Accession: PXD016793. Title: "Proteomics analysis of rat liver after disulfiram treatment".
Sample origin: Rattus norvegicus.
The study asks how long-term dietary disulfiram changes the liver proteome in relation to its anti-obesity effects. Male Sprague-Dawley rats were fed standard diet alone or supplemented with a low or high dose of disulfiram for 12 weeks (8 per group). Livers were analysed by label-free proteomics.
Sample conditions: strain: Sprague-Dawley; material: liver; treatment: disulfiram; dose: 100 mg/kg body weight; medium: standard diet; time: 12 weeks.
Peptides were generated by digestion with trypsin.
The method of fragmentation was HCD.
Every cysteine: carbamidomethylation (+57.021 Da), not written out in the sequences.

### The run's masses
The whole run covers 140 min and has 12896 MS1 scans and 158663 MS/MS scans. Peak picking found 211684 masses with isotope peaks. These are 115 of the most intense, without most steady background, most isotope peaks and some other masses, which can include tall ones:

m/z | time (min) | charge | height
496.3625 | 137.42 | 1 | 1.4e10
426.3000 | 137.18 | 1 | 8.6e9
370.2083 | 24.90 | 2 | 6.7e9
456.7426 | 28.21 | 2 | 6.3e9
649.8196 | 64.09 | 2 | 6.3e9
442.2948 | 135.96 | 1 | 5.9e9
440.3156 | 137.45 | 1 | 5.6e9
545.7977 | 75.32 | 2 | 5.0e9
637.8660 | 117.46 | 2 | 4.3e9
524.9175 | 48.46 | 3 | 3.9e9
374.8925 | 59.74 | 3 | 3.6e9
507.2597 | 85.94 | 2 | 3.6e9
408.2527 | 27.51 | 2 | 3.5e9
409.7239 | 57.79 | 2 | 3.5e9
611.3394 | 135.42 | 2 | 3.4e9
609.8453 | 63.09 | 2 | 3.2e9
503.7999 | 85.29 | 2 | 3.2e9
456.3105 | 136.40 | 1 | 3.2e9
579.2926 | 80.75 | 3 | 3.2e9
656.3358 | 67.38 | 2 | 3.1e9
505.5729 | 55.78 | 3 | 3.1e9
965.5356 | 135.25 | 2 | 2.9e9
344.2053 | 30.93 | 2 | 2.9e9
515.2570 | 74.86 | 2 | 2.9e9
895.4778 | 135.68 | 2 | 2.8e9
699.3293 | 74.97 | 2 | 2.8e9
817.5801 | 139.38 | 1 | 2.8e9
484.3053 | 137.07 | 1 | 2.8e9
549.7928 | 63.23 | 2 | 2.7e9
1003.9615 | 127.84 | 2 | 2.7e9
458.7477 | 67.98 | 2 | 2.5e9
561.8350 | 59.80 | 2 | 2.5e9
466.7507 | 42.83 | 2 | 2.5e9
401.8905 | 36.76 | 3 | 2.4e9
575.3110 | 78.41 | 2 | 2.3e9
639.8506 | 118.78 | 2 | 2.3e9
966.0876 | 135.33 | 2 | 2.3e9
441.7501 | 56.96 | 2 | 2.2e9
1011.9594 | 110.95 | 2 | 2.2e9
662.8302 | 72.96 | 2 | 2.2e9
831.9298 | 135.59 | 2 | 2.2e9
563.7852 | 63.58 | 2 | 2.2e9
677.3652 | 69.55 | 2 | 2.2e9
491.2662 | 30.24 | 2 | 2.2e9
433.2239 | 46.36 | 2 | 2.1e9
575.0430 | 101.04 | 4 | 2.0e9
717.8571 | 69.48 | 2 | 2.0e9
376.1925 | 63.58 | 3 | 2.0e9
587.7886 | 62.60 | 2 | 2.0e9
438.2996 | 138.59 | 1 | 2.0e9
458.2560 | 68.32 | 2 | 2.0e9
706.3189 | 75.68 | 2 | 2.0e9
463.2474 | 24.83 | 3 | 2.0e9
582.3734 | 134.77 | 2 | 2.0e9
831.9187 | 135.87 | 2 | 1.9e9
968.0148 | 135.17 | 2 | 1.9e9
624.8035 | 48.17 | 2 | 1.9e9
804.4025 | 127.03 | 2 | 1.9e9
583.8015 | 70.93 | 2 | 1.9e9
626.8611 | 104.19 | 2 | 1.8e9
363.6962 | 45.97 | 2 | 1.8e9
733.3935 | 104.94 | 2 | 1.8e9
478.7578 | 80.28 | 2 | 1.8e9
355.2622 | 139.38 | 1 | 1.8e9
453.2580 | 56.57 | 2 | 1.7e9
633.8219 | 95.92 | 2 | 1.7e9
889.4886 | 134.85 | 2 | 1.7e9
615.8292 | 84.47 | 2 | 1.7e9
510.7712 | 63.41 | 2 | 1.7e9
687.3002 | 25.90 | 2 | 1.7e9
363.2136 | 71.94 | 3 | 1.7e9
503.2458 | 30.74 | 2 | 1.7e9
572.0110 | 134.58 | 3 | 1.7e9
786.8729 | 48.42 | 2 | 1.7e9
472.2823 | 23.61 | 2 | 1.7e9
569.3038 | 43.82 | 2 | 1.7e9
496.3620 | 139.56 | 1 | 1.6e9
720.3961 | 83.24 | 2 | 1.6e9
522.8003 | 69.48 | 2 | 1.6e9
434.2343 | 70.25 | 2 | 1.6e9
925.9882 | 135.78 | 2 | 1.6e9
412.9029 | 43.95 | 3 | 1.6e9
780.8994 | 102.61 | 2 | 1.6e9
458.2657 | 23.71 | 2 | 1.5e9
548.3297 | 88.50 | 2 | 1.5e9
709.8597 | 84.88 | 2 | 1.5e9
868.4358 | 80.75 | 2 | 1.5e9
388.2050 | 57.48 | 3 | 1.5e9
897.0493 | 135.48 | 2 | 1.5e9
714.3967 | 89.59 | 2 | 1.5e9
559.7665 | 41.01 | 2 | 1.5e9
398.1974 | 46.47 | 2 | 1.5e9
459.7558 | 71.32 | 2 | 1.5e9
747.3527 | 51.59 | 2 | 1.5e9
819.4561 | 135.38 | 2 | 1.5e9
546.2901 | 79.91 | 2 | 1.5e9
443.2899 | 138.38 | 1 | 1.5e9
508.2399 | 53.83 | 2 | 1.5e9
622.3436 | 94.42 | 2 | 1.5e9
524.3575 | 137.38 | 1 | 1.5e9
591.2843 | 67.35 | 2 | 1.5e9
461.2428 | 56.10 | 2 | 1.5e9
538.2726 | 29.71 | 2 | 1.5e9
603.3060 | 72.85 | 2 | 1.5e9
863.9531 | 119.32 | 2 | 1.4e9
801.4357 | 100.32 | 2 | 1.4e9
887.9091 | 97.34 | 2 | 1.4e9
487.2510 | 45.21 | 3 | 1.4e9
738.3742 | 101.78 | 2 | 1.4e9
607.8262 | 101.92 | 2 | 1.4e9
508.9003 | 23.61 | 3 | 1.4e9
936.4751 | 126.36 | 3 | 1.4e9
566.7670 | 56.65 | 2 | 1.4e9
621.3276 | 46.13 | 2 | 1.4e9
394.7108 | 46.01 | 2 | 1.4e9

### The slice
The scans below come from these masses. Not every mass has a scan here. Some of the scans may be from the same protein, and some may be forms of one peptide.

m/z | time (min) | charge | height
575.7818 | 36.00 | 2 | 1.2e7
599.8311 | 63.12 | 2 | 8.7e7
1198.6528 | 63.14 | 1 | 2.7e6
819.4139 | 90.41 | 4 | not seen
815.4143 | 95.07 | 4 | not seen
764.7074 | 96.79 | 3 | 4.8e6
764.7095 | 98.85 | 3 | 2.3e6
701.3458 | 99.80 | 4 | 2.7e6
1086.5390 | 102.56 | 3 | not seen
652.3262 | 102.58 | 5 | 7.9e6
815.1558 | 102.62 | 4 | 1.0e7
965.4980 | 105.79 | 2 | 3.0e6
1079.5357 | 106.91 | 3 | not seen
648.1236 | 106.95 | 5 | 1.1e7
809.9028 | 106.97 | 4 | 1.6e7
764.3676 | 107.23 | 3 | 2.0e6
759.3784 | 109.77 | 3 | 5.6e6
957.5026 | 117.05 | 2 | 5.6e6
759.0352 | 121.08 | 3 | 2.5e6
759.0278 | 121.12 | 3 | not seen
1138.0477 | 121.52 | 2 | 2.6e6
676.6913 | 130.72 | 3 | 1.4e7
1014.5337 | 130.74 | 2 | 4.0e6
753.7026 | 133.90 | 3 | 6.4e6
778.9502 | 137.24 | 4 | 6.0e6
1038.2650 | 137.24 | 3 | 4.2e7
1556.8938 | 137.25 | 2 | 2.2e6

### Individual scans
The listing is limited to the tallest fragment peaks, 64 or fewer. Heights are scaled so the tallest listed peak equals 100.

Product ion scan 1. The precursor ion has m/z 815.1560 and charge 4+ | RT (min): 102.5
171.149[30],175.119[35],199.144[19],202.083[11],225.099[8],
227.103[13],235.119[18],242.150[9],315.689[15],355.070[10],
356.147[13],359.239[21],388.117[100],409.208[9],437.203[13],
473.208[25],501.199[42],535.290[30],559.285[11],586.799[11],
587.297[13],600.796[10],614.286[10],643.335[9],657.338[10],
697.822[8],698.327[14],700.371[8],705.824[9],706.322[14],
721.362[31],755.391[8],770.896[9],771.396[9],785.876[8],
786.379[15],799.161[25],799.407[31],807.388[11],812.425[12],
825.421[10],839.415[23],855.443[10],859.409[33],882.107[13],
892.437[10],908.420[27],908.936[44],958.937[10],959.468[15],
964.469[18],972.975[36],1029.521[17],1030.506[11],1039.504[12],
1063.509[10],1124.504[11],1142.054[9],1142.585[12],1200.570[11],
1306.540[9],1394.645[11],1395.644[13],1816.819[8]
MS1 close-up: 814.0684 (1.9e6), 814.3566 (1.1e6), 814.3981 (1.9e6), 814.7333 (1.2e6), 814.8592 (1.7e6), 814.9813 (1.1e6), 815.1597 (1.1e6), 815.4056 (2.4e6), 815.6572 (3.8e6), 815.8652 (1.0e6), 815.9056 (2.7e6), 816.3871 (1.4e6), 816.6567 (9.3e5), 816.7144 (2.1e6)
Peak labels: 175.119 y1 +R | 359.239 y3 +AL | 315.689 y5(2+) +RD | 535.290 y9(2+) | 785.876 y14(2+) | 859.409 y15(2+) +F | 908.936 y16(2+) +V | 1029.521 y18(2+) +IQ | 839.415 y22(3+) | 882.107 y23(3+) +K | 388.117 b3 +[Gln->pyro-Glu]-QEM[Oxidation] | 501.199 b4 +L | 614.286 b5 +L | 1063.509 b9 | 1200.570 b10 +H | 600.796 b10(2+) | 657.338 b11(2+) +I | 721.362 b12(2+) +Q | 770.896 b13(2+) +V | 972.975 b17(2+) | 825.421 y7-NH3 | 437.203 b4-CH4SO | 959.468 b8-NH3 | 964.469 b17-NH3(2+) | 473.208 a4 | 799.161 parent-CH4SO(4+) | 225.099 internal HS | 235.119 internal PH | 242.150 internal IQ | 771.396 b13(2+) iso1 | 786.379 y14(2+) iso1 | 799.407 parent-CH4SO(4+) iso1
Interpretation: [Gln->pyro-Glu]-QEM[Oxidation]LLKPHSHIQVFEGAEDNLPDRDALR
ID confidence: very strong
Source protein: Glycerate kinase (Glyctk, Q0VGK3)

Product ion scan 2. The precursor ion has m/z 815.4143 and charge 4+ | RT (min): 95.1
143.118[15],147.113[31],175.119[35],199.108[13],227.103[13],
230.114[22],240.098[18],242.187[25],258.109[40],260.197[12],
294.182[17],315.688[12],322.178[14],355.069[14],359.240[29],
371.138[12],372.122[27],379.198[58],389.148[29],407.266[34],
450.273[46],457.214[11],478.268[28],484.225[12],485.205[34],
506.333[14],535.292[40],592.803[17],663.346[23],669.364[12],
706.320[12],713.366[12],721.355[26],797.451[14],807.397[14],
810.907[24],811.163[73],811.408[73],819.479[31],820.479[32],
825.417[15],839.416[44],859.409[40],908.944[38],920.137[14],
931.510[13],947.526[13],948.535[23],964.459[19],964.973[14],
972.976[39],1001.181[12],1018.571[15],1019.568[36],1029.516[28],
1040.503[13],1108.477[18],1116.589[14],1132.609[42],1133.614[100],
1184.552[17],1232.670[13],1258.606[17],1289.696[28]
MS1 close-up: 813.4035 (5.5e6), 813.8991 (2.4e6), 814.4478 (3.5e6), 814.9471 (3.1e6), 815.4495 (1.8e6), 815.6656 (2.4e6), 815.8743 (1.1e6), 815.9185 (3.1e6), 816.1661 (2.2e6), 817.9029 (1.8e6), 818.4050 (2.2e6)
Against scan 1, this peptide measures about 1.03 Da heavier. The peaks in common include that scan's y1, y3, y5(2+), y9(2+), y15(2+), y16(2+), y18(2+) and y22(3+). Moved by the same mass: scan 1's b3 to 389.148.
Peak labels: 175.119 y1 +R | 359.240 y3 +AL | 315.688 y5(2+) +RD | 478.268 y8(2+) +LPD | 535.292 y9(2+) +N | 592.803 y10(2+) +D | 721.355 y13(2+) +GAE | 859.409 y15(2+) +FE | 908.944 y16(2+) +V | 972.976 y17(2+) +Q | 1029.516 y18(2+) +I | 1258.606 y22(2+) | 839.416 y22(3+) | 1001.181 y26(3+) | 258.109 b2 +QE | 389.148 b3 +M | 825.417 y7-NH3 | 964.459 y17-NH3(2+) | 240.098 b2-H2O | 371.138 b3-H2O | 372.122 b3-NH3 | 484.225 b4-H2O | 485.205 b4-NH3 | 713.366 b12-NH3(2+) | 230.114 a2 | 810.907 parent-H2O(4+) | 811.163 parent-NH3(4+) | 242.187 internal LK | 811.408 parent-NH3(4+) iso1
Interpretation: QEMLLKPHSHIQVFEGAEDNLPDRDALR
ID confidence: very strong
Source protein: Glycerate kinase (Glyctk, Q0VGK3)
Probably mixed in: EPLGVNAQGQQVFLK, charge 2, m/z 814.45; its peaks: 147.113 y1 | 227.103 b2 | 260.197 y2 | 407.266 y3 | 506.333 y4 | 947.526 y8 | 1018.571 y9 | 1132.609 y10

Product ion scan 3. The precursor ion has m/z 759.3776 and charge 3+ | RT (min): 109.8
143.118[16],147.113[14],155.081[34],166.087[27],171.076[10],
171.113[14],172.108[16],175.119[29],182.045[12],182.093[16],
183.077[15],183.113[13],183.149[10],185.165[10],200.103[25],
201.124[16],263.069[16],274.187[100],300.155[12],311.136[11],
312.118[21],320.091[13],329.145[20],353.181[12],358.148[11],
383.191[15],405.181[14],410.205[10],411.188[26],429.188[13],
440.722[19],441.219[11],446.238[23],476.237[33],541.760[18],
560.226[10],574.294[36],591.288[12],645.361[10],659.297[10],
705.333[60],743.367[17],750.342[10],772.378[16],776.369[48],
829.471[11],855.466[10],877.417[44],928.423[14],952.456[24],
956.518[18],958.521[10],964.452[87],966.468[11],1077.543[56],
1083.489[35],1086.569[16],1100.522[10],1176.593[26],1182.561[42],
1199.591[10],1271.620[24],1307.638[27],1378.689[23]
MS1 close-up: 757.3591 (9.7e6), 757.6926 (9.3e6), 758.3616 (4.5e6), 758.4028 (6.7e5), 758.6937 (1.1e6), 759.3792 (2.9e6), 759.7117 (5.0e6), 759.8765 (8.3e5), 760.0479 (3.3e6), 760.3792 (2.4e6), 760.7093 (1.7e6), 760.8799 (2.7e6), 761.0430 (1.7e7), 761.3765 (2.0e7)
Peak labels: 175.119 y1 +R | 274.187 y2 +V | 446.238 y4 +GD | 574.294 y5 +Q | 705.333 y6 +M | 776.369 y7 +A | 877.417 y8 +T | 964.452 y9 +S | 1077.543 y10 +L | 1176.593 y11 +V | 1307.638 y12 +M | 1378.689 y13 +A | 200.103 b2 +QA | 329.145 b3 +E | 1100.522 b10 | 1199.591 b11 +V | 182.093 b2-H2O | 183.077 b2-NH3 | 311.136 b3-H2O | 312.118 b3-NH3 | 410.205 b4-H2O | 411.188 b4-NH3 | 743.367 b7-H2O | 440.722 b8-H2O(2+) | 441.219 b8-NH3(2+) | 952.456 b9-NH3 | 476.237 b9-H2O(2+) | 1083.489 b10-NH3 | 541.760 b10-H2O(2+) | 1182.561 b11-NH3 | 591.288 b11-H2O(2+) | 172.108 a2 | 143.118 internal LG-CO | 171.113 internal LG | 183.113 internal LS-H2O | 201.124 internal LS | 300.155 internal AEV | 358.148 internal GYH | 429.188 internal GYHA
Interpretation: QAEVLGYHAMVLSTAMQGDVR
ID confidence: very strong
Source protein: Glycerate kinase (Glyctk, Q0VGK3)

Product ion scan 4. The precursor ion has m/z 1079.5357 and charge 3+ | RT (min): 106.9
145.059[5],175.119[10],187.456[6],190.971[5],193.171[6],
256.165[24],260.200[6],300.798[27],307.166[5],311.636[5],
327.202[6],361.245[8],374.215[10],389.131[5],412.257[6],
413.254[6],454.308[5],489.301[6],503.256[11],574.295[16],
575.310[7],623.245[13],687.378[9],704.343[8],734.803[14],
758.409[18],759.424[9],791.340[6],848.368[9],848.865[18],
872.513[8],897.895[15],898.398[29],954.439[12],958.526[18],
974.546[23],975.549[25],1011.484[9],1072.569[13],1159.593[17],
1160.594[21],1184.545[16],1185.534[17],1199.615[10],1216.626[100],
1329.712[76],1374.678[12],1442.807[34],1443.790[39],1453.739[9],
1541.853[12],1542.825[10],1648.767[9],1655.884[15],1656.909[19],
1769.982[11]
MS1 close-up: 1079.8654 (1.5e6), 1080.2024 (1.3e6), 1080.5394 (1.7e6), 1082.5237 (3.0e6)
Peak labels: 175.119 y1 +R | 374.215 y3 +AQ | 503.256 y4 +E | 574.295 y5 +A | 687.378 y6 +L | 758.409 y7 +A | 958.526 y9 +SL | 1072.569 y10 +N | 1159.593 y11 +S | 1216.626 y12 +G | 1329.712 y13 +I | 1442.807 y14 +I | 1541.853 y15 +V | 1655.884 y16 +N | 389.131 b4 | 623.245 b6 +PH | 734.803 b14(2+) | 791.340 b15(2+) +L | 848.368 b16(2+) +N | 897.895 b17(2+) +V | 954.439 b18(2+) +I | 1199.615 y12-NH3 | 145.059 internal GS | 256.165 internal ALA | 327.202 internal VLN | 848.865 b16(2+) iso1 | 898.398 b17(2+) iso1 | 1160.594 y11 iso1
Interpretation: ADSDPHGPHTCGHVLNVIIGSNSLALAEAQR
ID confidence: very strong
Source protein: Glycerate kinase (Glyctk, Q0VGK3)

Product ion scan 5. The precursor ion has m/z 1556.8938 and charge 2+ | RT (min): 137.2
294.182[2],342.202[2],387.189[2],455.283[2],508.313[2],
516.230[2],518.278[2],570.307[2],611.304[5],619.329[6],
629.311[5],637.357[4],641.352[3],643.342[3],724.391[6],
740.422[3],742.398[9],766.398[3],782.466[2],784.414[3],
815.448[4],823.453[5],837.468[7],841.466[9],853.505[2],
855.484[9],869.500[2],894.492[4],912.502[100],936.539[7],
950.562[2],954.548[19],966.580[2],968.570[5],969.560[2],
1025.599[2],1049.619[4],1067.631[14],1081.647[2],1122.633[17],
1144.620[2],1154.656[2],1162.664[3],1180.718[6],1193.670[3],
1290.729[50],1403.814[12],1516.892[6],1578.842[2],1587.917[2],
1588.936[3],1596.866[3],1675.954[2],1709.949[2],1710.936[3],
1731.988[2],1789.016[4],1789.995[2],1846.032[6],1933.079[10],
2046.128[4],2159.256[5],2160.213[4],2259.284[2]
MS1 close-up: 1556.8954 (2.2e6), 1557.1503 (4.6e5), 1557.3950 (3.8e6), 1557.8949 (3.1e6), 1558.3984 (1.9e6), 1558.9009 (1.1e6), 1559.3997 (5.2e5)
Peak labels: 518.278 y4 | 619.329 y5 +T | 815.448 y7 +PV | 912.502 y8 +P | 1025.599 y9 +I | 1122.633 y10 +P | 1193.670 y11 +A | 1290.729 y12 +P | 1403.814 y13 +L | 1516.892 y14 +L | 1587.917 y15 +A | 1731.988 y17 +GS | 1789.016 y18 +G | 1846.032 y19 +G | 1933.079 y20 +S | 2046.128 y21 +I | 2159.256 y22 +L | 516.230 b5 | 629.311 b6 +L | 742.398 b7 +L | 855.484 b8 +L | 954.548 b9 +V | 1067.631 b10 +L | 1180.718 b11 +I | 1596.866 b17 | 1709.949 b18 +L | 387.189 y3-H2O | 894.492 y8-H2O | 611.304 b6-H2O | 724.391 b7-H2O | 837.468 b8-H2O | 936.539 b9-H2O | 1049.619 b10-H2O | 294.182 internal PPV | 342.202 internal DLL | 455.283 internal DLLL | 508.313 internal PPVTL | 637.357 internal PPVTLE
Interpretation: LTADDLLLVLISGGGSALLPAPIPPVTLEEK
ID confidence: very strong
Source protein: Glycerate kinase (Glyctk, Q0VGK3)

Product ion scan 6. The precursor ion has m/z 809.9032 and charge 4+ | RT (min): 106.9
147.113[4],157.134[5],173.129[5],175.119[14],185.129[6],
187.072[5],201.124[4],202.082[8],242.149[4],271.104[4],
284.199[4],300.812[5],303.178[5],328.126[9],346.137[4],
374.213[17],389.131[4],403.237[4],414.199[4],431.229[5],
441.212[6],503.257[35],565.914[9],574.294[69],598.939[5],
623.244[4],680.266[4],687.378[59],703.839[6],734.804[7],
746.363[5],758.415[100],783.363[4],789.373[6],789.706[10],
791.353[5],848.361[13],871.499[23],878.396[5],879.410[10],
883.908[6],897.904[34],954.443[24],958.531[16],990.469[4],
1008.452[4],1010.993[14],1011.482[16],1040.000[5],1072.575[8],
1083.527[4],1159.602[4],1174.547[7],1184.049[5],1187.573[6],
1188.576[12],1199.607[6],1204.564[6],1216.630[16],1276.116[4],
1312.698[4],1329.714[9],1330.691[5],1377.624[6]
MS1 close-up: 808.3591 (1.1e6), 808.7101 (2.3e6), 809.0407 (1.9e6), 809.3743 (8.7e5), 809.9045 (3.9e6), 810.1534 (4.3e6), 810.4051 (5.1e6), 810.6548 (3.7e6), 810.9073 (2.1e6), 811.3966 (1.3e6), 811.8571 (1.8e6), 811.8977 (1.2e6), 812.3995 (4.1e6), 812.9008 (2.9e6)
Same neutral mass as scan 4, at another charge and at about the same time. Recurring here: that scan's y5, y6, y7, y9, y10, y11, y12 and y13.
Peak labels: 175.119 y1 +R | 303.178 y2 +Q | 374.213 y3 +A | 503.257 y4 +E | 574.294 y5 +A | 687.378 y6 +L | 758.415 y7 +A | 871.499 y8 +L | 958.531 y9 +S | 1072.575 y10 +N | 1159.602 y11 +S | 1216.630 y12 +G | 1329.714 y13 +I | 187.072 b2 +AD | 389.131 b4 +SD | 623.244 b6 +PH | 680.266 b7 +G | 734.804 b14(2+) | 791.353 b15(2+) +L | 848.361 b16(2+) +N | 565.914 b16(3+) | 897.904 b17(2+) +V | 598.939 b17(3+) | 954.443 b18(2+) +I | 1010.993 b19(2+) +I | 789.373 b23(3+) | 1199.607 y12-NH3 | 1312.698 y13-NH3 | 1174.547 b23-H2O(2+) | 157.134 internal LA-CO | 173.129 internal SL-CO | 185.129 internal LA | 201.124 internal SL | 202.082 internal SN | 284.199 internal IIG | 346.137 internal GSNS | 789.706 b23(3+) iso1
Interpretation: ADSDPHGPHTCGHVLNVIIGSNSLALAEAQR
ID confidence: very strong
Source protein: Glycerate kinase (Glyctk, Q0VGK3)

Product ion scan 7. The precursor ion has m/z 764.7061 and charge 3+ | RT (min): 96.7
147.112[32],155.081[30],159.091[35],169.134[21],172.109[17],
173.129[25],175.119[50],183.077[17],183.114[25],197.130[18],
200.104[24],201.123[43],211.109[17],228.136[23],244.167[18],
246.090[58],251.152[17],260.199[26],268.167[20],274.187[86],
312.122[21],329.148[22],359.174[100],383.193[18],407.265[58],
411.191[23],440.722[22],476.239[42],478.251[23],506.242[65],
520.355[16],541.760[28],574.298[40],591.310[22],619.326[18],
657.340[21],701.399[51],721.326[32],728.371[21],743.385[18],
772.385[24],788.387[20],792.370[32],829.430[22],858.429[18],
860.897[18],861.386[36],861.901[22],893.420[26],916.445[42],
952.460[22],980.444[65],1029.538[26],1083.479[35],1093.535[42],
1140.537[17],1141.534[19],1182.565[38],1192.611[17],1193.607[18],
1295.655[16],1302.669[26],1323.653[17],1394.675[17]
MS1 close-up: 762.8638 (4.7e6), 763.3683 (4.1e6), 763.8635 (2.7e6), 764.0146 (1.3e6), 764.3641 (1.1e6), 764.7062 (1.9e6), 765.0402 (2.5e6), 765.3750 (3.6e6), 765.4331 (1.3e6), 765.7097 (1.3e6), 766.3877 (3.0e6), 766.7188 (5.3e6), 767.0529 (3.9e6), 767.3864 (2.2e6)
Against scan 3, this peptide measures about 15.99 Da heavier. Recurring here: that scan's b2, b3, y1, y2 and y5. Shifted by that mass: that scan's y6 to 721.326, y7 to 792.370, y8 to 893.420, y9 to 980.444, y10 to 1093.535.
Peak labels: 175.119 y1 +R | 274.187 y2 +V | 574.298 y5 +QGD | 721.326 y6 +M[Oxidation] | 792.370 y7 +A | 893.420 y8 +T | 980.444 y9 +S | 1093.535 y10 +L | 1192.611 y11 +V | 1323.653 y12 +M | 1394.675 y13 +A | 200.104 b2 +QA | 329.148 b3 +E | 952.460 b18(2+) | 728.371 y7-CH4SO | 1029.538 y10-CH4SO | 183.077 b2-NH3 | 312.122 b3-NH3 | 411.191 b4-NH3 | 743.385 b7-H2O | 440.722 b8-H2O(2+) | 476.239 b9-H2O(2+) | 1083.479 b10-NH3 | 541.760 b10-H2O(2+) | 1182.565 b11-NH3 | 1295.655 b12-NH3 | 172.109 a2 | 173.129 internal LS-CO | 183.114 internal LS-H2O | 201.123 internal LS | 1193.607 y11 iso1
Interpretation: QAEVLGYHAMVLSTAM[Oxidation]QGDVR
ID confidence: very strong
Source protein: Glycerate kinase (Glyctk, Q0VGK3)

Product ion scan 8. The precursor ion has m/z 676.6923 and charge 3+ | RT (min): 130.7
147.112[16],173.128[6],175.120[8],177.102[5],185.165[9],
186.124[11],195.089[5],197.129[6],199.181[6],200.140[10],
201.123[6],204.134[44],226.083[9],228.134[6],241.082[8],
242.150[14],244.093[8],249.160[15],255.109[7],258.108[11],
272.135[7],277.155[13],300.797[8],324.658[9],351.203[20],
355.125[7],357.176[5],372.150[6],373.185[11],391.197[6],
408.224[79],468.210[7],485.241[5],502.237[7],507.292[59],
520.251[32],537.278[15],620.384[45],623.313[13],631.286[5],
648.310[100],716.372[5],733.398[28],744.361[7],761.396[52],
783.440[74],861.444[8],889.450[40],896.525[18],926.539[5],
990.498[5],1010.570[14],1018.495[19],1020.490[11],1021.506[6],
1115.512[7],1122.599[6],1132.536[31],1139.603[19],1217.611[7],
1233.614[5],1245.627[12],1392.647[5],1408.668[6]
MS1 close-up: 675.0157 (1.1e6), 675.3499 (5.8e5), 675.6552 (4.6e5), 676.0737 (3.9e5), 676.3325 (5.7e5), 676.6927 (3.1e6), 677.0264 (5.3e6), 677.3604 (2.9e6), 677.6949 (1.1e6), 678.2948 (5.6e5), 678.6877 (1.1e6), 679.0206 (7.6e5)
Peak labels: 147.112 y1 +K | 204.134 y2 +G | 351.203 y3 +F | 408.224 y4 +G | 507.292 y5 +V | 783.440 y7 +YL | 896.525 y8 +L | 1010.570 y9 +N | 1139.603 y10 +E | 272.135 b2 +DR | 373.185 b3 +T | 520.251 b4 +F | 648.310 b5 +Q | 324.658 b5(2+) | 761.396 b6 +L | 889.450 b7 +Q | 1018.495 b8 +E | 1132.536 b9 +N | 1245.627 b10 +L | 623.313 b10(2+) | 186.124 y2-H2O | 391.197 y4-NH3 | 255.109 b2-NH3 | 502.237 b4-H2O | 631.286 b5-NH3 | 744.361 b6-NH3 | 1115.512 b9-NH3 | 733.398 a6 | 990.498 a8 | 200.140 internal NL-CO | 226.083 internal EN-H2O | 228.134 internal NL | 242.150 internal QL | 244.093 internal EN | 249.160 internal LY-CO | 258.108 internal QE | 277.155 internal LY | 357.176 internal ENL | 372.150 internal QEN
Interpretation: DRTFQLQENLYLVGFGK
ID confidence: very strong
Source protein: Glycerate kinase (Glyctk, Q0VGK3)

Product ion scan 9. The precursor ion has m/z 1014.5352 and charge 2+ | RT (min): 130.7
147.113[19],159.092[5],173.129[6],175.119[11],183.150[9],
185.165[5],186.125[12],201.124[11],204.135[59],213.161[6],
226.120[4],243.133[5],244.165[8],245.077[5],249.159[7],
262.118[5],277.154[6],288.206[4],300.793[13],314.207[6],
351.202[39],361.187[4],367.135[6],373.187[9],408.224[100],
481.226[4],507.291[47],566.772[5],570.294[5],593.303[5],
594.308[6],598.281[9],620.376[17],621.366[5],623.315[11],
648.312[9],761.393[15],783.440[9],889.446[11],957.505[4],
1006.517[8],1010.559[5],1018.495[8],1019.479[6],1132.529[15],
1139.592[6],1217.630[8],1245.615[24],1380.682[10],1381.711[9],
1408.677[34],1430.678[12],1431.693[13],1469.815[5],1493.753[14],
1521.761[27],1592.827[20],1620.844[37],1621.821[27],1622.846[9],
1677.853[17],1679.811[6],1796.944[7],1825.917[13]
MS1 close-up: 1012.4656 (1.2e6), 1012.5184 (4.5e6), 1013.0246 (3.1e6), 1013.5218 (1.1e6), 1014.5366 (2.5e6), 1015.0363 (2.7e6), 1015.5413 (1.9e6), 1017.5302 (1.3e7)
Same neutral mass as scan 8, in a different charge state and at about the same time. Recurring here: that scan's y1, y2, y3, y4, y5, y7, y9 and y10.
Peak labels: 147.113 y1 +K | 204.135 y2 +G | 351.202 y3 +F | 408.224 y4 +G | 507.291 y5 +V | 620.376 y6 +L | 783.440 y7 +Y | 1010.559 y9 +NL | 1139.592 y10 +E | 373.187 b3 +DRT | 648.312 b5 +FQ | 761.393 b6 +L | 889.446 b7 +Q | 1018.495 b8 +E | 1132.529 b9 +N | 566.772 b9(2+) | 1245.615 b10 +L | 623.315 b10(2+) | 1408.677 b11 +Y | 1521.761 b12 +L | 1620.844 b13 +V | 1677.853 b14 +G | 186.125 y2-H2O | 1217.630 a10 | 1380.682 a11 | 185.165 internal LV-CO | 213.161 internal LV | 249.159 internal LY-CO | 262.118 internal GFG | 277.154 internal LY | 361.187 internal VGFG
Interpretation: DRTFQLQENLYLVGFGK
ID confidence: very strong
Source protein: Glycerate kinase (Glyctk, Q0VGK3)

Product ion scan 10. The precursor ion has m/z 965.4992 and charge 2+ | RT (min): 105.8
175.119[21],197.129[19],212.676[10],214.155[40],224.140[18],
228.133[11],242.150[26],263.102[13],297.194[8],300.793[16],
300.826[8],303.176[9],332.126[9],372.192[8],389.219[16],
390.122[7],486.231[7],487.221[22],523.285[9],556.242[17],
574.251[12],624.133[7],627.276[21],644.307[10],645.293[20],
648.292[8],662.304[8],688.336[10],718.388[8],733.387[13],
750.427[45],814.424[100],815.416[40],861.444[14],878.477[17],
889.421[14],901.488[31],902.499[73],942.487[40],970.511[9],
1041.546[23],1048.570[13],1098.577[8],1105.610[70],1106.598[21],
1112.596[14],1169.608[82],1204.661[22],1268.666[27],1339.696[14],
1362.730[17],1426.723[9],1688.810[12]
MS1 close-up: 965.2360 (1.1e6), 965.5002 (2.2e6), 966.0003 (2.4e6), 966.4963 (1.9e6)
Peak labels: 175.119 y1 +R | 303.176 y2 +Q | 814.424 y7 | 942.487 y8 +Q | 1041.546 y9 +V | 1112.596 y10 +A | 1169.608 y11 +G | 1268.666 y12 +V | 1339.696 y13 +A | 1426.723 y14 +S | 1688.810 y16 +FD | 242.150 b2 +QL | 389.219 b3 +F | 662.304 b6 +DSA | 750.427 y7-CH4SO | 878.477 y8-CH4SO | 1105.610 y11-CH4SO | 224.140 b2-H2O | 372.192 b3-NH3 | 486.231 b4-H2O | 487.221 b4-NH3 | 574.251 b5-NH3 | 644.307 b6-H2O | 645.293 b6-NH3 | 970.511 b10-H2O | 1098.577 b11-H2O | 214.155 a2 | 228.133 internal VQ | 263.102 internal FD
Interpretation: QLFDSAVGAVQPGPM[Oxidation]LQR
ID confidence: very strong
Source protein: Glycerate kinase (Glyctk, Q0VGK3)

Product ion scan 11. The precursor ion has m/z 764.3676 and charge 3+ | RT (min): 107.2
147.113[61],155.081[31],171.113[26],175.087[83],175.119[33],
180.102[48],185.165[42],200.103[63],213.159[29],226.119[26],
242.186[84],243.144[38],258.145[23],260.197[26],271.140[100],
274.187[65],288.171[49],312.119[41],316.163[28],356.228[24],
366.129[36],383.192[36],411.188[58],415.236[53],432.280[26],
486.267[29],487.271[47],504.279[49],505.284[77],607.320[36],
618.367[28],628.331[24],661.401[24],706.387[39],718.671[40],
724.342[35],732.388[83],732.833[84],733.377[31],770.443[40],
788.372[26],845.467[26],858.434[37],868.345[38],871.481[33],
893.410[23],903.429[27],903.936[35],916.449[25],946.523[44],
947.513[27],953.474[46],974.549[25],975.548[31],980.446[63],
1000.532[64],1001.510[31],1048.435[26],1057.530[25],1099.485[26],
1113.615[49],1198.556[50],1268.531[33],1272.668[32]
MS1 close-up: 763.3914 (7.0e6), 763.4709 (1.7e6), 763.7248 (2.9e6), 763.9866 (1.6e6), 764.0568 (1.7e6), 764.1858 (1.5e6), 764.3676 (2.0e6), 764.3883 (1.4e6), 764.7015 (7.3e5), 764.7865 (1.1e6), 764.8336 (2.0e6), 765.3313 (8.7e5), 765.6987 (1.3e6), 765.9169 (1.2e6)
Relative to scan 7, the neutral mass is about 1.02 Da lighter. Recurring here: that scan's y1, y2, y8 and y9.
Peak labels: 175.119 y1 +R | 274.187 y2 +V | 893.410 y8 | 980.446 y9 +S | 312.119 b3 +[Gln->pyro-Glu]-QAE | 411.188 b4 +V | 1099.485 b10 | 1198.556 b11 +V | 916.449 y9-CH4SO | 155.081 a2 | 383.192 a4
Interpretation: [Gln->pyro-Glu]-QAEVLGYHAM[Oxidation]VLSTAM[Oxidation]QGDVR
ID confidence: strong
Source protein: Glycerate kinase (Glyctk, Q0VGK3)

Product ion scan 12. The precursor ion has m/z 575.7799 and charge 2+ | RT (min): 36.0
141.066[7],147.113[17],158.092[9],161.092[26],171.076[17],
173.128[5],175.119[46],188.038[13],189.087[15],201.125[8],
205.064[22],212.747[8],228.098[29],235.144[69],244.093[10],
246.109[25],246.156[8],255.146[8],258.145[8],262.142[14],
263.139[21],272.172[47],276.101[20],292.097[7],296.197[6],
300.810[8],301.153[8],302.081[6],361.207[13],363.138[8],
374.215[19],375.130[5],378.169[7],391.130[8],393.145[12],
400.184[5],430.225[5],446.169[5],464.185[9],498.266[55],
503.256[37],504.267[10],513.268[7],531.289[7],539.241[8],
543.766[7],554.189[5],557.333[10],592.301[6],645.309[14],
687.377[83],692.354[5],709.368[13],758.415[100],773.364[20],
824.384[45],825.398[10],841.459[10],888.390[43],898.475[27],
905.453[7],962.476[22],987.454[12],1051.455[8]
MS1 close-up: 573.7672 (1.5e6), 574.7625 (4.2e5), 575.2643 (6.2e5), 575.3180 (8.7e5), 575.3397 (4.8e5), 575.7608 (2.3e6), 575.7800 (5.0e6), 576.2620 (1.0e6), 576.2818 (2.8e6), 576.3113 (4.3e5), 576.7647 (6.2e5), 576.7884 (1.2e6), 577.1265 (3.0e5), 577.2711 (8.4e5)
Peak labels: 175.119 y1 +R | 246.156 y2 +A | 374.215 y3 +Q | 503.256 y4 +E | 687.377 y6 +LA | 758.415 y7 +A | 905.453 y8 +M[Oxidation] | 962.476 y9 +G | 189.087 b2 +TS | 246.109 b3 +G | 393.145 b4 +M[Oxidation] | 464.185 b5 +A | 158.092 y1-NH3 | 841.459 y8-CH4SO | 898.475 y9-CH4SO | 171.076 b2-H2O | 228.098 b3-H2O | 375.130 b4-H2O | 400.184 b5-CH4SO | 446.169 b5-H2O | 513.268 b6-CH4SO | 888.390 b9-NH3 | 161.092 a2 | 205.064 internal GM[Oxidation] | 276.101 internal GM[Oxidation]A | 292.097 internal SGM[Oxidation]
Interpretation: TSGM[Oxidation]ALAEQAR
ID confidence: very strong
Source protein: Glycerate kinase (Glyctk, Q0VGK3)

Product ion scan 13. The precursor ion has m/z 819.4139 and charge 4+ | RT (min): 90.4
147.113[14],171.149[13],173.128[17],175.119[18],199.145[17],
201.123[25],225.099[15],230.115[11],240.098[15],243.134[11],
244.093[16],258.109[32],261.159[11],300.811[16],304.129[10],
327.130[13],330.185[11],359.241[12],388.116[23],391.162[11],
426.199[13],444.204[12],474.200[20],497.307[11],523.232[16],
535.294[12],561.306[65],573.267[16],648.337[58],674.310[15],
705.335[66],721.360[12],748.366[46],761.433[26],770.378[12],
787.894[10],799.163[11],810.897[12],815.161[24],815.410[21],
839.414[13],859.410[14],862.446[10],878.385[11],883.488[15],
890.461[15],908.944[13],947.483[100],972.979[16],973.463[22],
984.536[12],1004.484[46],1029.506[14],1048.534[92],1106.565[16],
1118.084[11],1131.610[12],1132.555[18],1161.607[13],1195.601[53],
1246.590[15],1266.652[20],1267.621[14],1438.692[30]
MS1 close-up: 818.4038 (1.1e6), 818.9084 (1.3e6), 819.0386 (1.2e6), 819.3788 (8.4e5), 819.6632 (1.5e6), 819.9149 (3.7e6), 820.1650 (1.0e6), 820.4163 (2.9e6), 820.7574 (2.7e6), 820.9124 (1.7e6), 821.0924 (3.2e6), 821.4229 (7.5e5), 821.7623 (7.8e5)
Against scan 2, this peptide measures about 16.00 Da heavier. Recurring here: that scan's y3, y9(2+), y13(2+), y15(2+), y16(2+), y17(2+), y18(2+) and y22(3+).
Peak labels: 175.119 y1 +R | 359.241 y3 +AL | 535.294 y9(2+) | 721.360 y13(2+) | 859.410 y15(2+) +FE | 908.944 y16(2+) +V | 972.979 y17(2+) +Q | 1029.506 y18(2+) +I | 839.414 y22(3+) | 258.109 b2 +QE | 1132.555 y20-H2O(2+) | 240.098 b2-H2O | 388.116 b3-NH3 | 230.115 a2 | 815.161 parent-NH3(4+) | 815.410 parent-NH3(4+) iso1
Interpretation: QEM[Oxidation]LLKPHSHIQVFEGAEDNLPDRDALR
ID confidence: strong
Source protein: Glycerate kinase (Glyctk, Q0VGK3)

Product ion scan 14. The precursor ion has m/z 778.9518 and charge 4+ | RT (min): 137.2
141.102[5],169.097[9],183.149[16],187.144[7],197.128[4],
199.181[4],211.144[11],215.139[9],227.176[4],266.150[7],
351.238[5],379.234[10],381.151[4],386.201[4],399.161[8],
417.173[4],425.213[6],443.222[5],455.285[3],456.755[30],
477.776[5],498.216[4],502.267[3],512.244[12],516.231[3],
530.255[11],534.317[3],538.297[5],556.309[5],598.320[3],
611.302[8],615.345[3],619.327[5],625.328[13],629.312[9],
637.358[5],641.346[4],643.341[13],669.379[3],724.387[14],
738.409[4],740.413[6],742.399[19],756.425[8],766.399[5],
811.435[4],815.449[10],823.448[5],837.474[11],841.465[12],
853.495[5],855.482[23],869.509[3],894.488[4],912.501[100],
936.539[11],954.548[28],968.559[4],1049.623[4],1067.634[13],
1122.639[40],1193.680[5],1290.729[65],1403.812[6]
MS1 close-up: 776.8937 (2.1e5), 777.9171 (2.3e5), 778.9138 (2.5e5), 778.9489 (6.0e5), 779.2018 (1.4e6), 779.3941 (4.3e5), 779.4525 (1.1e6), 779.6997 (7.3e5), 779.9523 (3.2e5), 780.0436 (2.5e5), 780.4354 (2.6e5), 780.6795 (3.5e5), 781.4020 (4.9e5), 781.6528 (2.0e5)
The same neutral mass as scan 5, in a different charge state and at about the same time. Shared peaks include scan 5's b10, y5, y7, y8, y10, y11, y12 and y13.
Peak labels: 619.327 y5 | 815.449 y7 +PV | 912.501 y8 +P | 456.755 y8(2+) | 1122.639 y10 +PI | 1193.680 y11 +A | 1290.729 y12 +P | 1403.812 y13 +L | 215.139 b2 +LT | 516.231 b5 +ADD | 629.312 b6 +L | 742.399 b7 +L | 855.482 b8 +L | 954.548 b9 +V | 1067.634 b10 +L | 894.488 y8-H2O | 637.358 y12-NH3(2+) | 197.128 b2-H2O | 498.216 b5-H2O | 611.302 b6-H2O | 724.387 b7-H2O | 837.474 b8-H2O | 936.539 b9-H2O | 1049.623 b10-H2O | 187.144 a2 | 141.102 internal PA-CO | 169.097 internal PA | 183.149 internal LP-CO | 199.181 internal LL-CO | 211.144 internal LP | 227.176 internal LL | 266.150 internal PAP | 379.234 internal LPAP | 455.285 internal DLLL
Interpretation: LTADDLLLVLISGGGSALLPAPIPPVTLEEK
ID confidence: strong
Source protein: Glycerate kinase (Glyctk, Q0VGK3)

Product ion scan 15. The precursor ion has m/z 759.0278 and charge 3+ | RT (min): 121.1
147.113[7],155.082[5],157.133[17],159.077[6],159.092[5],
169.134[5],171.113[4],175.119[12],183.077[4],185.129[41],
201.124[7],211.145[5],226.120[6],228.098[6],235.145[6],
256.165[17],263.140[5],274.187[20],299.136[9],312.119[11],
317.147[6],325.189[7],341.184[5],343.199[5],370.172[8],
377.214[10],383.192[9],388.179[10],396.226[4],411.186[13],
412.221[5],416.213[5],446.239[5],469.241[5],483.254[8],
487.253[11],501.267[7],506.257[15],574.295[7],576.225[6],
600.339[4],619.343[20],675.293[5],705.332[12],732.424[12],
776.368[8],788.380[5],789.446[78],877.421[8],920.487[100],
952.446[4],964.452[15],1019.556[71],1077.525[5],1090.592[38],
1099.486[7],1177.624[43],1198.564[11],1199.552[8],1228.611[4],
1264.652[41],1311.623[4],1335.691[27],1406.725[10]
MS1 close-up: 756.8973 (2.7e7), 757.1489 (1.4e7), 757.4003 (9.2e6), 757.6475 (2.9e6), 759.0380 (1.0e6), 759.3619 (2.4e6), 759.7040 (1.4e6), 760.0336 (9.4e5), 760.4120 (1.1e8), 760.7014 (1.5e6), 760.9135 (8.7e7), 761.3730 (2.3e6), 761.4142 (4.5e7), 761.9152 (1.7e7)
Relative to scan 11, the neutral mass is about 16.02 Da lighter. Shared peaks include scan 11's b3, b4, b10, b11, y1 and y2.
Peak labels: 175.119 y1 +R | 274.187 y2 +V | 446.239 y4 +GD | 574.295 y5 +Q | 705.332 y6 +M | 776.368 y7 +A | 877.421 y8 +T | 964.452 y9 +S | 1077.525 y10 +L | 183.077 b2 +[Gln->pyro-Glu]-QA | 312.119 b3 +E | 411.186 b4 +V | 952.446 b9 | 1099.486 b10 +M[Oxidation] | 1198.564 b11 +V | 1311.623 b12 +L | 506.257 b5-H2O | 155.082 a2 | 383.192 a4
Interpretation: [Gln->pyro-Glu]-QAEVLGYHAM[Oxidation]VLSTAMQGDVR
ID confidence: strong
Source protein: Glycerate kinase (Glyctk, Q0VGK3)

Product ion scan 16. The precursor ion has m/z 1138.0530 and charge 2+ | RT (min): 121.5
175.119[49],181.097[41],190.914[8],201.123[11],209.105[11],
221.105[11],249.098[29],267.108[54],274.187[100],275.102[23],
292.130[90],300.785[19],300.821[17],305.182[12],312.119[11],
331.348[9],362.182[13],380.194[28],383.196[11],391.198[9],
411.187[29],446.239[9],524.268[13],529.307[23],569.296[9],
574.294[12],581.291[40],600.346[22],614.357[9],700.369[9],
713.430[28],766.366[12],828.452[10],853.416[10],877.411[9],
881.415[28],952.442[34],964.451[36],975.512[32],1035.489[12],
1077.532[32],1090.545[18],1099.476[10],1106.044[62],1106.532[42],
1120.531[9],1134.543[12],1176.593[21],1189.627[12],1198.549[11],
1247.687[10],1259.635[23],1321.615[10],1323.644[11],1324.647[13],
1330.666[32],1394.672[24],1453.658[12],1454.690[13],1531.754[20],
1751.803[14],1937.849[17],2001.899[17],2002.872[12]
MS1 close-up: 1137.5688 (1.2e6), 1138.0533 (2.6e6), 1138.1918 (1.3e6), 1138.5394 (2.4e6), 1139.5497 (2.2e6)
Same neutral mass as scan 15, in a different charge state and at about the same time. Recurring here: scan 15's b11, y1, y2, y4, y5, y8, y9 and y10.
Peak labels: 175.119 y1 +R | 274.187 y2 +V | 446.239 y4 +GD | 574.294 y5 +Q | 877.411 y8 +TAM | 964.451 y9 +S | 1077.532 y10 +L | 1176.593 y11 +V | 1323.644 y12 +M[Oxidation] | 1394.672 y13 +A | 1531.754 y14 +H | 766.366 y14(2+) | 1751.803 y16 +GY | 312.119 b3 +[Gln->pyro-Glu]-QAE | 411.187 b4 +V | 524.268 b5 +L | 581.291 b6 +G | 881.415 b8 +YH | 952.442 b9 +A | 1099.476 b10 +M[Oxidation] | 1198.549 b11 +V | 2001.899 b19 | 1259.635 y12-CH4SO | 1330.666 y13-CH4SO | 1035.489 b10-CH4SO | 853.416 a8 | 1106.044 parent-CH4SO(2+) | 1324.647 y12 iso1
Interpretation: [Gln->pyro-Glu]-QAEVLGYHAM[Oxidation]VLSTAMQGDVR
ID confidence: strong
Source protein: Glycerate kinase (Glyctk, Q0VGK3)

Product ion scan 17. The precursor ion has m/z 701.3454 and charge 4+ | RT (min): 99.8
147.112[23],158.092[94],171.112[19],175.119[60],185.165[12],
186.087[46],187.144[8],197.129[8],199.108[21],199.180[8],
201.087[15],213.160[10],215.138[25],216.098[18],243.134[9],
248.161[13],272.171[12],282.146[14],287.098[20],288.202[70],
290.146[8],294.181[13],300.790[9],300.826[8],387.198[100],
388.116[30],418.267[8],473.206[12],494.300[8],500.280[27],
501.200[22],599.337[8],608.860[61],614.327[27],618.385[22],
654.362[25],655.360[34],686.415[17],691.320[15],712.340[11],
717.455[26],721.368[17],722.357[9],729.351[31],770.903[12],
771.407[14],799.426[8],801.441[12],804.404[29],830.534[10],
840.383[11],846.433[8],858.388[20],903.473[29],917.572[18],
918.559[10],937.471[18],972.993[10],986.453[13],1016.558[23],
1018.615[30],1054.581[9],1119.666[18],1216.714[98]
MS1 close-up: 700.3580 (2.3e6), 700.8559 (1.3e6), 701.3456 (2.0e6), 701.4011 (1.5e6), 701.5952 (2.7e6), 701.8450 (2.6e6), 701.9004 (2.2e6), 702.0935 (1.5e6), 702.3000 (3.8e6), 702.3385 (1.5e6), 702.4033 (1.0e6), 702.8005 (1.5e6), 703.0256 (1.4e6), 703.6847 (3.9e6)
Relative to scan 1, the neutral mass is about 455.24 Da lighter. Recurring here: that scan's b3, b4, b12(2+), b13(2+), b17(2+) and y1.
Peak labels: 175.119 y1 +R | 290.146 y2 +D | 387.198 y3 +P | 500.280 y4 +L | 614.327 y5 +N | 729.351 y6 +D | 858.388 y7 +E | 986.453 y9 +GA | 388.116 b3 +[Gln->pyro-Glu]-QEM[Oxidation] | 501.200 b4 +L | 721.368 b12(2+) | 770.903 b13(2+) +V | 937.471 b16(2+) +FEG | 972.993 b17(2+) +A | 158.092 y1-NH3 | 840.383 y7-H2O | 473.206 a4 | 771.407 b13(2+) iso1
Interpretation: [Gln->pyro-Glu]-QEM[Oxidation]LLKPHSHIQVFEGAEDNLPDR
ID confidence: very strong
Source protein: Glycerate kinase (Glyctk, Q0VGK3)
Probably mixed in: GNDVLVIECNLR, charge 2, m/z 701.36; its peaks: 287.098 b3 | 288.202 y2 | 691.320 y5 | 804.404 y6 | 903.473 y7 | 1016.558 y8

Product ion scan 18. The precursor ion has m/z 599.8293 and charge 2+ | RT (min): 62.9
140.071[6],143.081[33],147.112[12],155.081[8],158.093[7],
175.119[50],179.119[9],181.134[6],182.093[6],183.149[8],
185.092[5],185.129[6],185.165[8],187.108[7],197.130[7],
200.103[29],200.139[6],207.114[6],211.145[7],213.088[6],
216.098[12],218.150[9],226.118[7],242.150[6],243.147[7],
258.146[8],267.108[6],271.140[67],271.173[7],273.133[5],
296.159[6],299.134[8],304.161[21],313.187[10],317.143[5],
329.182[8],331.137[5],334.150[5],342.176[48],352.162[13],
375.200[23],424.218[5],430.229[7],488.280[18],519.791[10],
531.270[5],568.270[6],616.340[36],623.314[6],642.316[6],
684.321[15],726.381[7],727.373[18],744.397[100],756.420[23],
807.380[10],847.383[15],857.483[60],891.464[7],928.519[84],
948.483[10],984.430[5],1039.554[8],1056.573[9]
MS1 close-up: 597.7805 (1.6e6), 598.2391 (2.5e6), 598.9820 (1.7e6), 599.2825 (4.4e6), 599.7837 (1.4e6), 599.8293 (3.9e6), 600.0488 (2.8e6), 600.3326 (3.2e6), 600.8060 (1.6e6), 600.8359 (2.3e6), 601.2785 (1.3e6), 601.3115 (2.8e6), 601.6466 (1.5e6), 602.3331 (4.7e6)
Peak labels: 175.119 y1 +R | 304.161 y2 +E | 375.200 y3 +A | 488.280 y4 +L | 616.340 y5 +Q | 744.397 y6 +Q | 857.483 y7 +I | 928.519 y8 +A | 1056.573 y9 +Q | 143.081 b2 +AA | 271.140 b3 +Q | 342.176 b4 +A | 158.093 y1-NH3 | 726.381 y6-H2O | 727.373 y6-NH3 | 1039.554 y9-NH3 | 519.791 y9-H2O(2+) | 243.147 a3 | 185.129 internal AI | 200.103 internal AQ | 242.150 internal IQ | 313.187 internal QAI
Interpretation: AAQAIQQLAER
ID confidence: very strong
Source protein: Glycerate kinase (Glyctk, Q0VGK3)

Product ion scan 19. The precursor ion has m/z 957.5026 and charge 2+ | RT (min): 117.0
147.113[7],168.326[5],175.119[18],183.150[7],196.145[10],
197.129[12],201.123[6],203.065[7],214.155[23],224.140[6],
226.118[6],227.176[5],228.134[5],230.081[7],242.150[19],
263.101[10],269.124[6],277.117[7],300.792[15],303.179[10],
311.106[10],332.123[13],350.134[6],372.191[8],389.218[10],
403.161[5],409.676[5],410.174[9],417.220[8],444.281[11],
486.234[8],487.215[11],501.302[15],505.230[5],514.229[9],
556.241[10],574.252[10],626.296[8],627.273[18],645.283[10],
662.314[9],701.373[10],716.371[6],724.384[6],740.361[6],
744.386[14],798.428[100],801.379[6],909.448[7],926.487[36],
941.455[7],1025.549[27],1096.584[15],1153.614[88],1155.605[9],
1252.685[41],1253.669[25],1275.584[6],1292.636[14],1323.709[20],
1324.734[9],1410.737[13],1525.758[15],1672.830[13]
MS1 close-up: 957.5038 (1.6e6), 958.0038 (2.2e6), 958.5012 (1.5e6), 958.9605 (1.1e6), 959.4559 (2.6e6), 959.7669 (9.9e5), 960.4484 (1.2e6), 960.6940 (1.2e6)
Compared with scan 10, the neutral mass is about 15.99 Da lighter. Shared peaks include that scan's b2, b3, b6, y1 and y2. Moved by the same mass: that scan's y7 to 798.428, y8 to 926.487, y9 to 1025.549, y10 to 1096.584, y11 to 1153.614.
Peak labels: 175.119 y1 +R | 303.179 y2 +Q | 701.373 y6 | 798.428 y7 +P | 926.487 y8 +Q | 1025.549 y9 +V | 1096.584 y10 +A | 1153.614 y11 +G | 1252.685 y12 +V | 1323.709 y13 +A | 1410.737 y14 +S | 1525.758 y15 +D | 1672.830 y16 +F | 242.150 b2 +QL | 389.218 b3 +F | 662.314 b6 +DSA | 909.448 y8-NH3 | 224.140 b2-H2O | 372.191 b3-NH3 | 486.234 b4-H2O | 487.215 b4-NH3 | 574.252 b5-NH3 | 645.283 b6-NH3 | 801.379 b8-NH3 | 214.155 a2 | 203.065 internal DS | 226.118 internal QP | 228.134 internal VQ | 263.101 internal FD | 332.123 internal FDS-H2O | 350.134 internal FDS
Interpretation: QLFDSAVGAVQPGPMLQR
ID confidence: very strong
Source protein: Glycerate kinase (Glyctk, Q0VGK3)

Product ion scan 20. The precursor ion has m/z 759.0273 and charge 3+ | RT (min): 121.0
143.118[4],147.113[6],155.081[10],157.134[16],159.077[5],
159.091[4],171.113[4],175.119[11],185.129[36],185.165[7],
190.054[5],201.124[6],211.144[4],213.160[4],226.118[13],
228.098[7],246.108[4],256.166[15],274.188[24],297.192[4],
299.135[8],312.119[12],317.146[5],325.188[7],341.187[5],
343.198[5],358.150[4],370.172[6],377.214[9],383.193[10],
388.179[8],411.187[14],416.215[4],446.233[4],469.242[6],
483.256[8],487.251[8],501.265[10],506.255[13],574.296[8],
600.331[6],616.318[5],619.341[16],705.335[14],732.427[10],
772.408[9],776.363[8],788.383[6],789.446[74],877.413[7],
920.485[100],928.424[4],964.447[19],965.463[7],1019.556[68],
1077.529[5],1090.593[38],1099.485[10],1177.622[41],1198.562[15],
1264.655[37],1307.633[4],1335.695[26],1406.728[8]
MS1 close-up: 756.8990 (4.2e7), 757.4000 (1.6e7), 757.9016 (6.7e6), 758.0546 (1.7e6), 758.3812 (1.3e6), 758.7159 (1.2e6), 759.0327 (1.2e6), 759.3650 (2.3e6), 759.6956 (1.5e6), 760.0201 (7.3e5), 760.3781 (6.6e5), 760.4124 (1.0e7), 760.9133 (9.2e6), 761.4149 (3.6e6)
The same precursor as scan 15 and at about the same time. The peaks in common include scan 15's y2, y4, y5, y6, y7, y8, y9 and y10.
Peak labels: 175.119 y1 +R | 274.188 y2 +V | 446.233 y4 +GD | 574.296 y5 +Q | 705.335 y6 +M | 776.363 y7 +A | 877.413 y8 +T | 964.447 y9 +S | 1077.529 y10 +L | 312.119 b3 +[Gln->pyro-Glu]-QAE | 411.187 b4 +V | 1099.485 b10 | 1198.562 b11 +V | 506.255 b5-H2O | 155.081 a2 | 383.193 a4
Interpretation: [Gln->pyro-Glu]-QAEVLGYHAM[Oxidation]VLSTAMQGDVR
ID confidence: strong
Source protein: Glycerate kinase (Glyctk, Q0VGK3)

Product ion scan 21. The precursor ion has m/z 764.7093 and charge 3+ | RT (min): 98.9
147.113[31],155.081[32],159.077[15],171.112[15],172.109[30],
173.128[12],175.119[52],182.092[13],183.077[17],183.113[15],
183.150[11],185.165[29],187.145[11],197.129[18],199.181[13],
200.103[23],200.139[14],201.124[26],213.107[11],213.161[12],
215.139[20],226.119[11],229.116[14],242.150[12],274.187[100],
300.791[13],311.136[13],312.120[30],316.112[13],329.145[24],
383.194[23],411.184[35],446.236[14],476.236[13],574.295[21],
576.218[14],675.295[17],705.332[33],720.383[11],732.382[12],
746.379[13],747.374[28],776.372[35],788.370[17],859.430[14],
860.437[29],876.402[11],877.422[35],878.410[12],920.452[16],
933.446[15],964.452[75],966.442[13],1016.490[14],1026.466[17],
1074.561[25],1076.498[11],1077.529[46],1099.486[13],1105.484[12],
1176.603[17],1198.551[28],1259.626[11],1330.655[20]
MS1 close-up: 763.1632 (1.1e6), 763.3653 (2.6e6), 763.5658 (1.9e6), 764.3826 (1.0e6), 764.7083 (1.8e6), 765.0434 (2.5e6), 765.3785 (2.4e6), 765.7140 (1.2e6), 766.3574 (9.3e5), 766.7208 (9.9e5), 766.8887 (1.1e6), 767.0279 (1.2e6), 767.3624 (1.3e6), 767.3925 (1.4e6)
The same precursor as scan 7, but 2 min later. A modification may sit on another residue here, which would move the fragments between the two sites. Shared peaks include scan 7's b2, b3, y1, y2 and y5.
Peak labels: 175.119 y1 +R | 274.187 y2 +V | 446.236 y4 +GD | 574.295 y5 +Q | 705.332 y6 +M | 776.372 y7 +A | 877.422 y8 +T | 964.452 y9 +S | 1077.529 y10 +L | 1176.603 y11 +V | 200.103 b2 +QA | 329.145 b3 +E | 182.092 b2-H2O | 183.077 b2-NH3 | 311.136 b3-H2O | 312.120 b3-NH3 | 411.184 b4-NH3 | 476.236 b9-H2O(2+) | 1099.486 b10-NH3 | 1198.551 b11-NH3 | 172.109 a2 | 171.112 internal LG | 173.128 internal LS-CO | 183.113 internal LS-H2O | 185.165 internal VL-CO | 201.124 internal LS | 213.161 internal VL | 229.116 internal EV
Interpretation: QAEVLGYHAM[Oxidation]VLSTAMQGDVR
ID confidence: very strong
Source protein: Glycerate kinase (Glyctk, Q0VGK3)

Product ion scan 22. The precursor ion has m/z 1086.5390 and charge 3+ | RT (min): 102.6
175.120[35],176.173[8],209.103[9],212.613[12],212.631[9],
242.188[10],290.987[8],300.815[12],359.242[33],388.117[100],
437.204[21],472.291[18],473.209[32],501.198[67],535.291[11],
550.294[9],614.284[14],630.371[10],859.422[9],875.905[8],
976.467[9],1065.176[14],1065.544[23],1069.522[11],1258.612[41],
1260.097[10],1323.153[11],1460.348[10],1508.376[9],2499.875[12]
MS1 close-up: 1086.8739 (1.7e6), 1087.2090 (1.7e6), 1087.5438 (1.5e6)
The same neutral mass as scan 1, at another charge and at about the same time. Shared peaks include scan 1's b3, b4, b5, y1, y3, y9(2+) and y15(2+).
Peak labels: 175.120 y1 +R | 359.242 y3 +AL | 630.371 y5 +RD | 535.291 y9(2+) | 859.422 y15(2+) | 1258.612 y22(2+) | 388.117 b3 +[Gln->pyro-Glu]-QEM[Oxidation] | 501.198 b4 +L | 614.284 b5 +L | 437.204 b4-CH4SO | 473.209 a4 | 242.188 internal LK
Interpretation: [Gln->pyro-Glu]-QEM[Oxidation]LLKPHSHIQVFEGAEDNLPDRDALR
ID confidence: strong
Source protein: Glycerate kinase (Glyctk, Q0VGK3)

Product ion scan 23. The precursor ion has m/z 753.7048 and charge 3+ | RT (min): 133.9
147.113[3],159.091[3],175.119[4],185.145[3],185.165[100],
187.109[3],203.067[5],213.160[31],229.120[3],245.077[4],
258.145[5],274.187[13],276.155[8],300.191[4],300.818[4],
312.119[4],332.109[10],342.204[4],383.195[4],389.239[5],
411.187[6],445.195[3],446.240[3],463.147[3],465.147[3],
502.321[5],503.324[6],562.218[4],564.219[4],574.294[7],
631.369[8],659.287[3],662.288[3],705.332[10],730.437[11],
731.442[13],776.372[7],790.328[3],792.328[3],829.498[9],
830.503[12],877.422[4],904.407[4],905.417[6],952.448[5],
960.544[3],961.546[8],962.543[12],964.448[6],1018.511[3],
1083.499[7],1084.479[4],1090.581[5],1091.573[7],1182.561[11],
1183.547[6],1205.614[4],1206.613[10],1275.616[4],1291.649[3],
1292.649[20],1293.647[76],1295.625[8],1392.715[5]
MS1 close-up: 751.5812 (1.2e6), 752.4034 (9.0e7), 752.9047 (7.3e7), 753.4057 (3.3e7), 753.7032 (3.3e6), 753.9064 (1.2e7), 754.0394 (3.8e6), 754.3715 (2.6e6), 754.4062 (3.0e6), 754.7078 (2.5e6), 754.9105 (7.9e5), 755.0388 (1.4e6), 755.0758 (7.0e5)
Compared with scan 20, the neutral mass is about 15.97 Da lighter. Shared peaks include scan 20's y1, y2, y4, y5, y6, y7, y8 and y9. Moved by the same mass: that scan's b10 to 1083.499.
Peak labels: 175.119 y1 +R | 274.187 y2 +V | 446.240 y4 +GD | 574.294 y5 +Q | 705.332 y6 +M | 776.372 y7 +A | 877.422 y8 +T | 964.448 y9 +S | 312.119 b3 +[Gln->pyro-Glu]-QAE | 411.187 b4 +V | 952.448 b9 | 1083.499 b10 +M | 1182.561 b11 +V | 383.195 a4
Interpretation: [Gln->pyro-Glu]-QAEVLGYHAMVLSTAMQGDVR
ID confidence: very strong
Source protein: Glycerate kinase (Glyctk, Q0VGK3)

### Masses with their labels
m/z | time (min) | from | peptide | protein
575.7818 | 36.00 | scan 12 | TSGM[Oxidation]ALAEQAR | Glyctk
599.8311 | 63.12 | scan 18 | AAQAIQQLAER | Glyctk
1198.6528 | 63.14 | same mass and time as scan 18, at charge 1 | AAQAIQQLAER | Glyctk
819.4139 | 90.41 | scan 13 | QEM[Oxidation]LLKPHSHIQVFEGAEDNLPDRDALR | Glyctk
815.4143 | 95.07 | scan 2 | QEMLLKPHSHIQVFEGAEDNLPDRDALR | Glyctk
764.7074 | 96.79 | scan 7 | QAEVLGYHAMVLSTAM[Oxidation]QGDVR | Glyctk
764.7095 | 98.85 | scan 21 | QAEVLGYHAM[Oxidation]VLSTAMQGDVR | Glyctk
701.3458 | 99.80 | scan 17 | [Gln->pyro-Glu]-QEM[Oxidation]LLKPHSHIQVFEGAEDNLPDR | Glyctk
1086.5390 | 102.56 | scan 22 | [Gln->pyro-Glu]-QEM[Oxidation]LLKPHSHIQVFEGAEDNLPDRDALR | Glyctk
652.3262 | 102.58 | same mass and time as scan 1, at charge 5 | [Gln->pyro-Glu]-QEM[Oxidation]LLKPHSHIQVFEGAEDNLPDRDALR | Glyctk
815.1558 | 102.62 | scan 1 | [Gln->pyro-Glu]-QEM[Oxidation]LLKPHSHIQVFEGAEDNLPDRDALR | Glyctk
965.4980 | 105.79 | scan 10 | QLFDSAVGAVQPGPM[Oxidation]LQR | Glyctk
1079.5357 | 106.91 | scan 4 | ADSDPHGPHTCGHVLNVIIGSNSLALAEAQR | Glyctk
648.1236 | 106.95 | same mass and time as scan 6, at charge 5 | ADSDPHGPHTCGHVLNVIIGSNSLALAEAQR | Glyctk
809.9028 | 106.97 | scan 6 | ADSDPHGPHTCGHVLNVIIGSNSLALAEAQR | Glyctk
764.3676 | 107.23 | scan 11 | [Gln->pyro-Glu]-QAEVLGYHAM[Oxidation]VLSTAM[Oxidation]QGDVR | Glyctk
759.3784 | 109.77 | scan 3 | QAEVLGYHAMVLSTAMQGDVR | Glyctk
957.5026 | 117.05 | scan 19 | QLFDSAVGAVQPGPMLQR | Glyctk
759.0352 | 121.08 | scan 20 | [Gln->pyro-Glu]-QAEVLGYHAM[Oxidation]VLSTAMQGDVR | Glyctk
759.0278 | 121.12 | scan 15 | [Gln->pyro-Glu]-QAEVLGYHAM[Oxidation]VLSTAMQGDVR | Glyctk
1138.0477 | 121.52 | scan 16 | [Gln->pyro-Glu]-QAEVLGYHAM[Oxidation]VLSTAMQGDVR | Glyctk
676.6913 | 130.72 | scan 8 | DRTFQLQENLYLVGFGK | Glyctk
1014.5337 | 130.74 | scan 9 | DRTFQLQENLYLVGFGK | Glyctk
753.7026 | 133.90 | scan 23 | [Gln->pyro-Glu]-QAEVLGYHAMVLSTAMQGDVR | Glyctk
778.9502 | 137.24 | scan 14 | LTADDLLLVLISGGGSALLPAPIPPVTLEEK | Glyctk
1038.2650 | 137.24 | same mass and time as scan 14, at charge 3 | LTADDLLLVLISGGGSALLPAPIPPVTLEEK | Glyctk
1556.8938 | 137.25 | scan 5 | LTADDLLLVLISGGGSALLPAPIPPVTLEEK | Glyctk

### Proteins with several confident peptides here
- Scans 1, 2, 3, 4, 5, 6, 7, 8, 9, 10, 11, 12, 13, 14, 15, 16, 17, 18, 19, 20, 21, 22 and 23: 9 peptides of Glycerate kinase (Glyctk, Q0VGK3). These scans cover residues 29-57, 72-88, 126-195 and 291-342 of its 523 residues.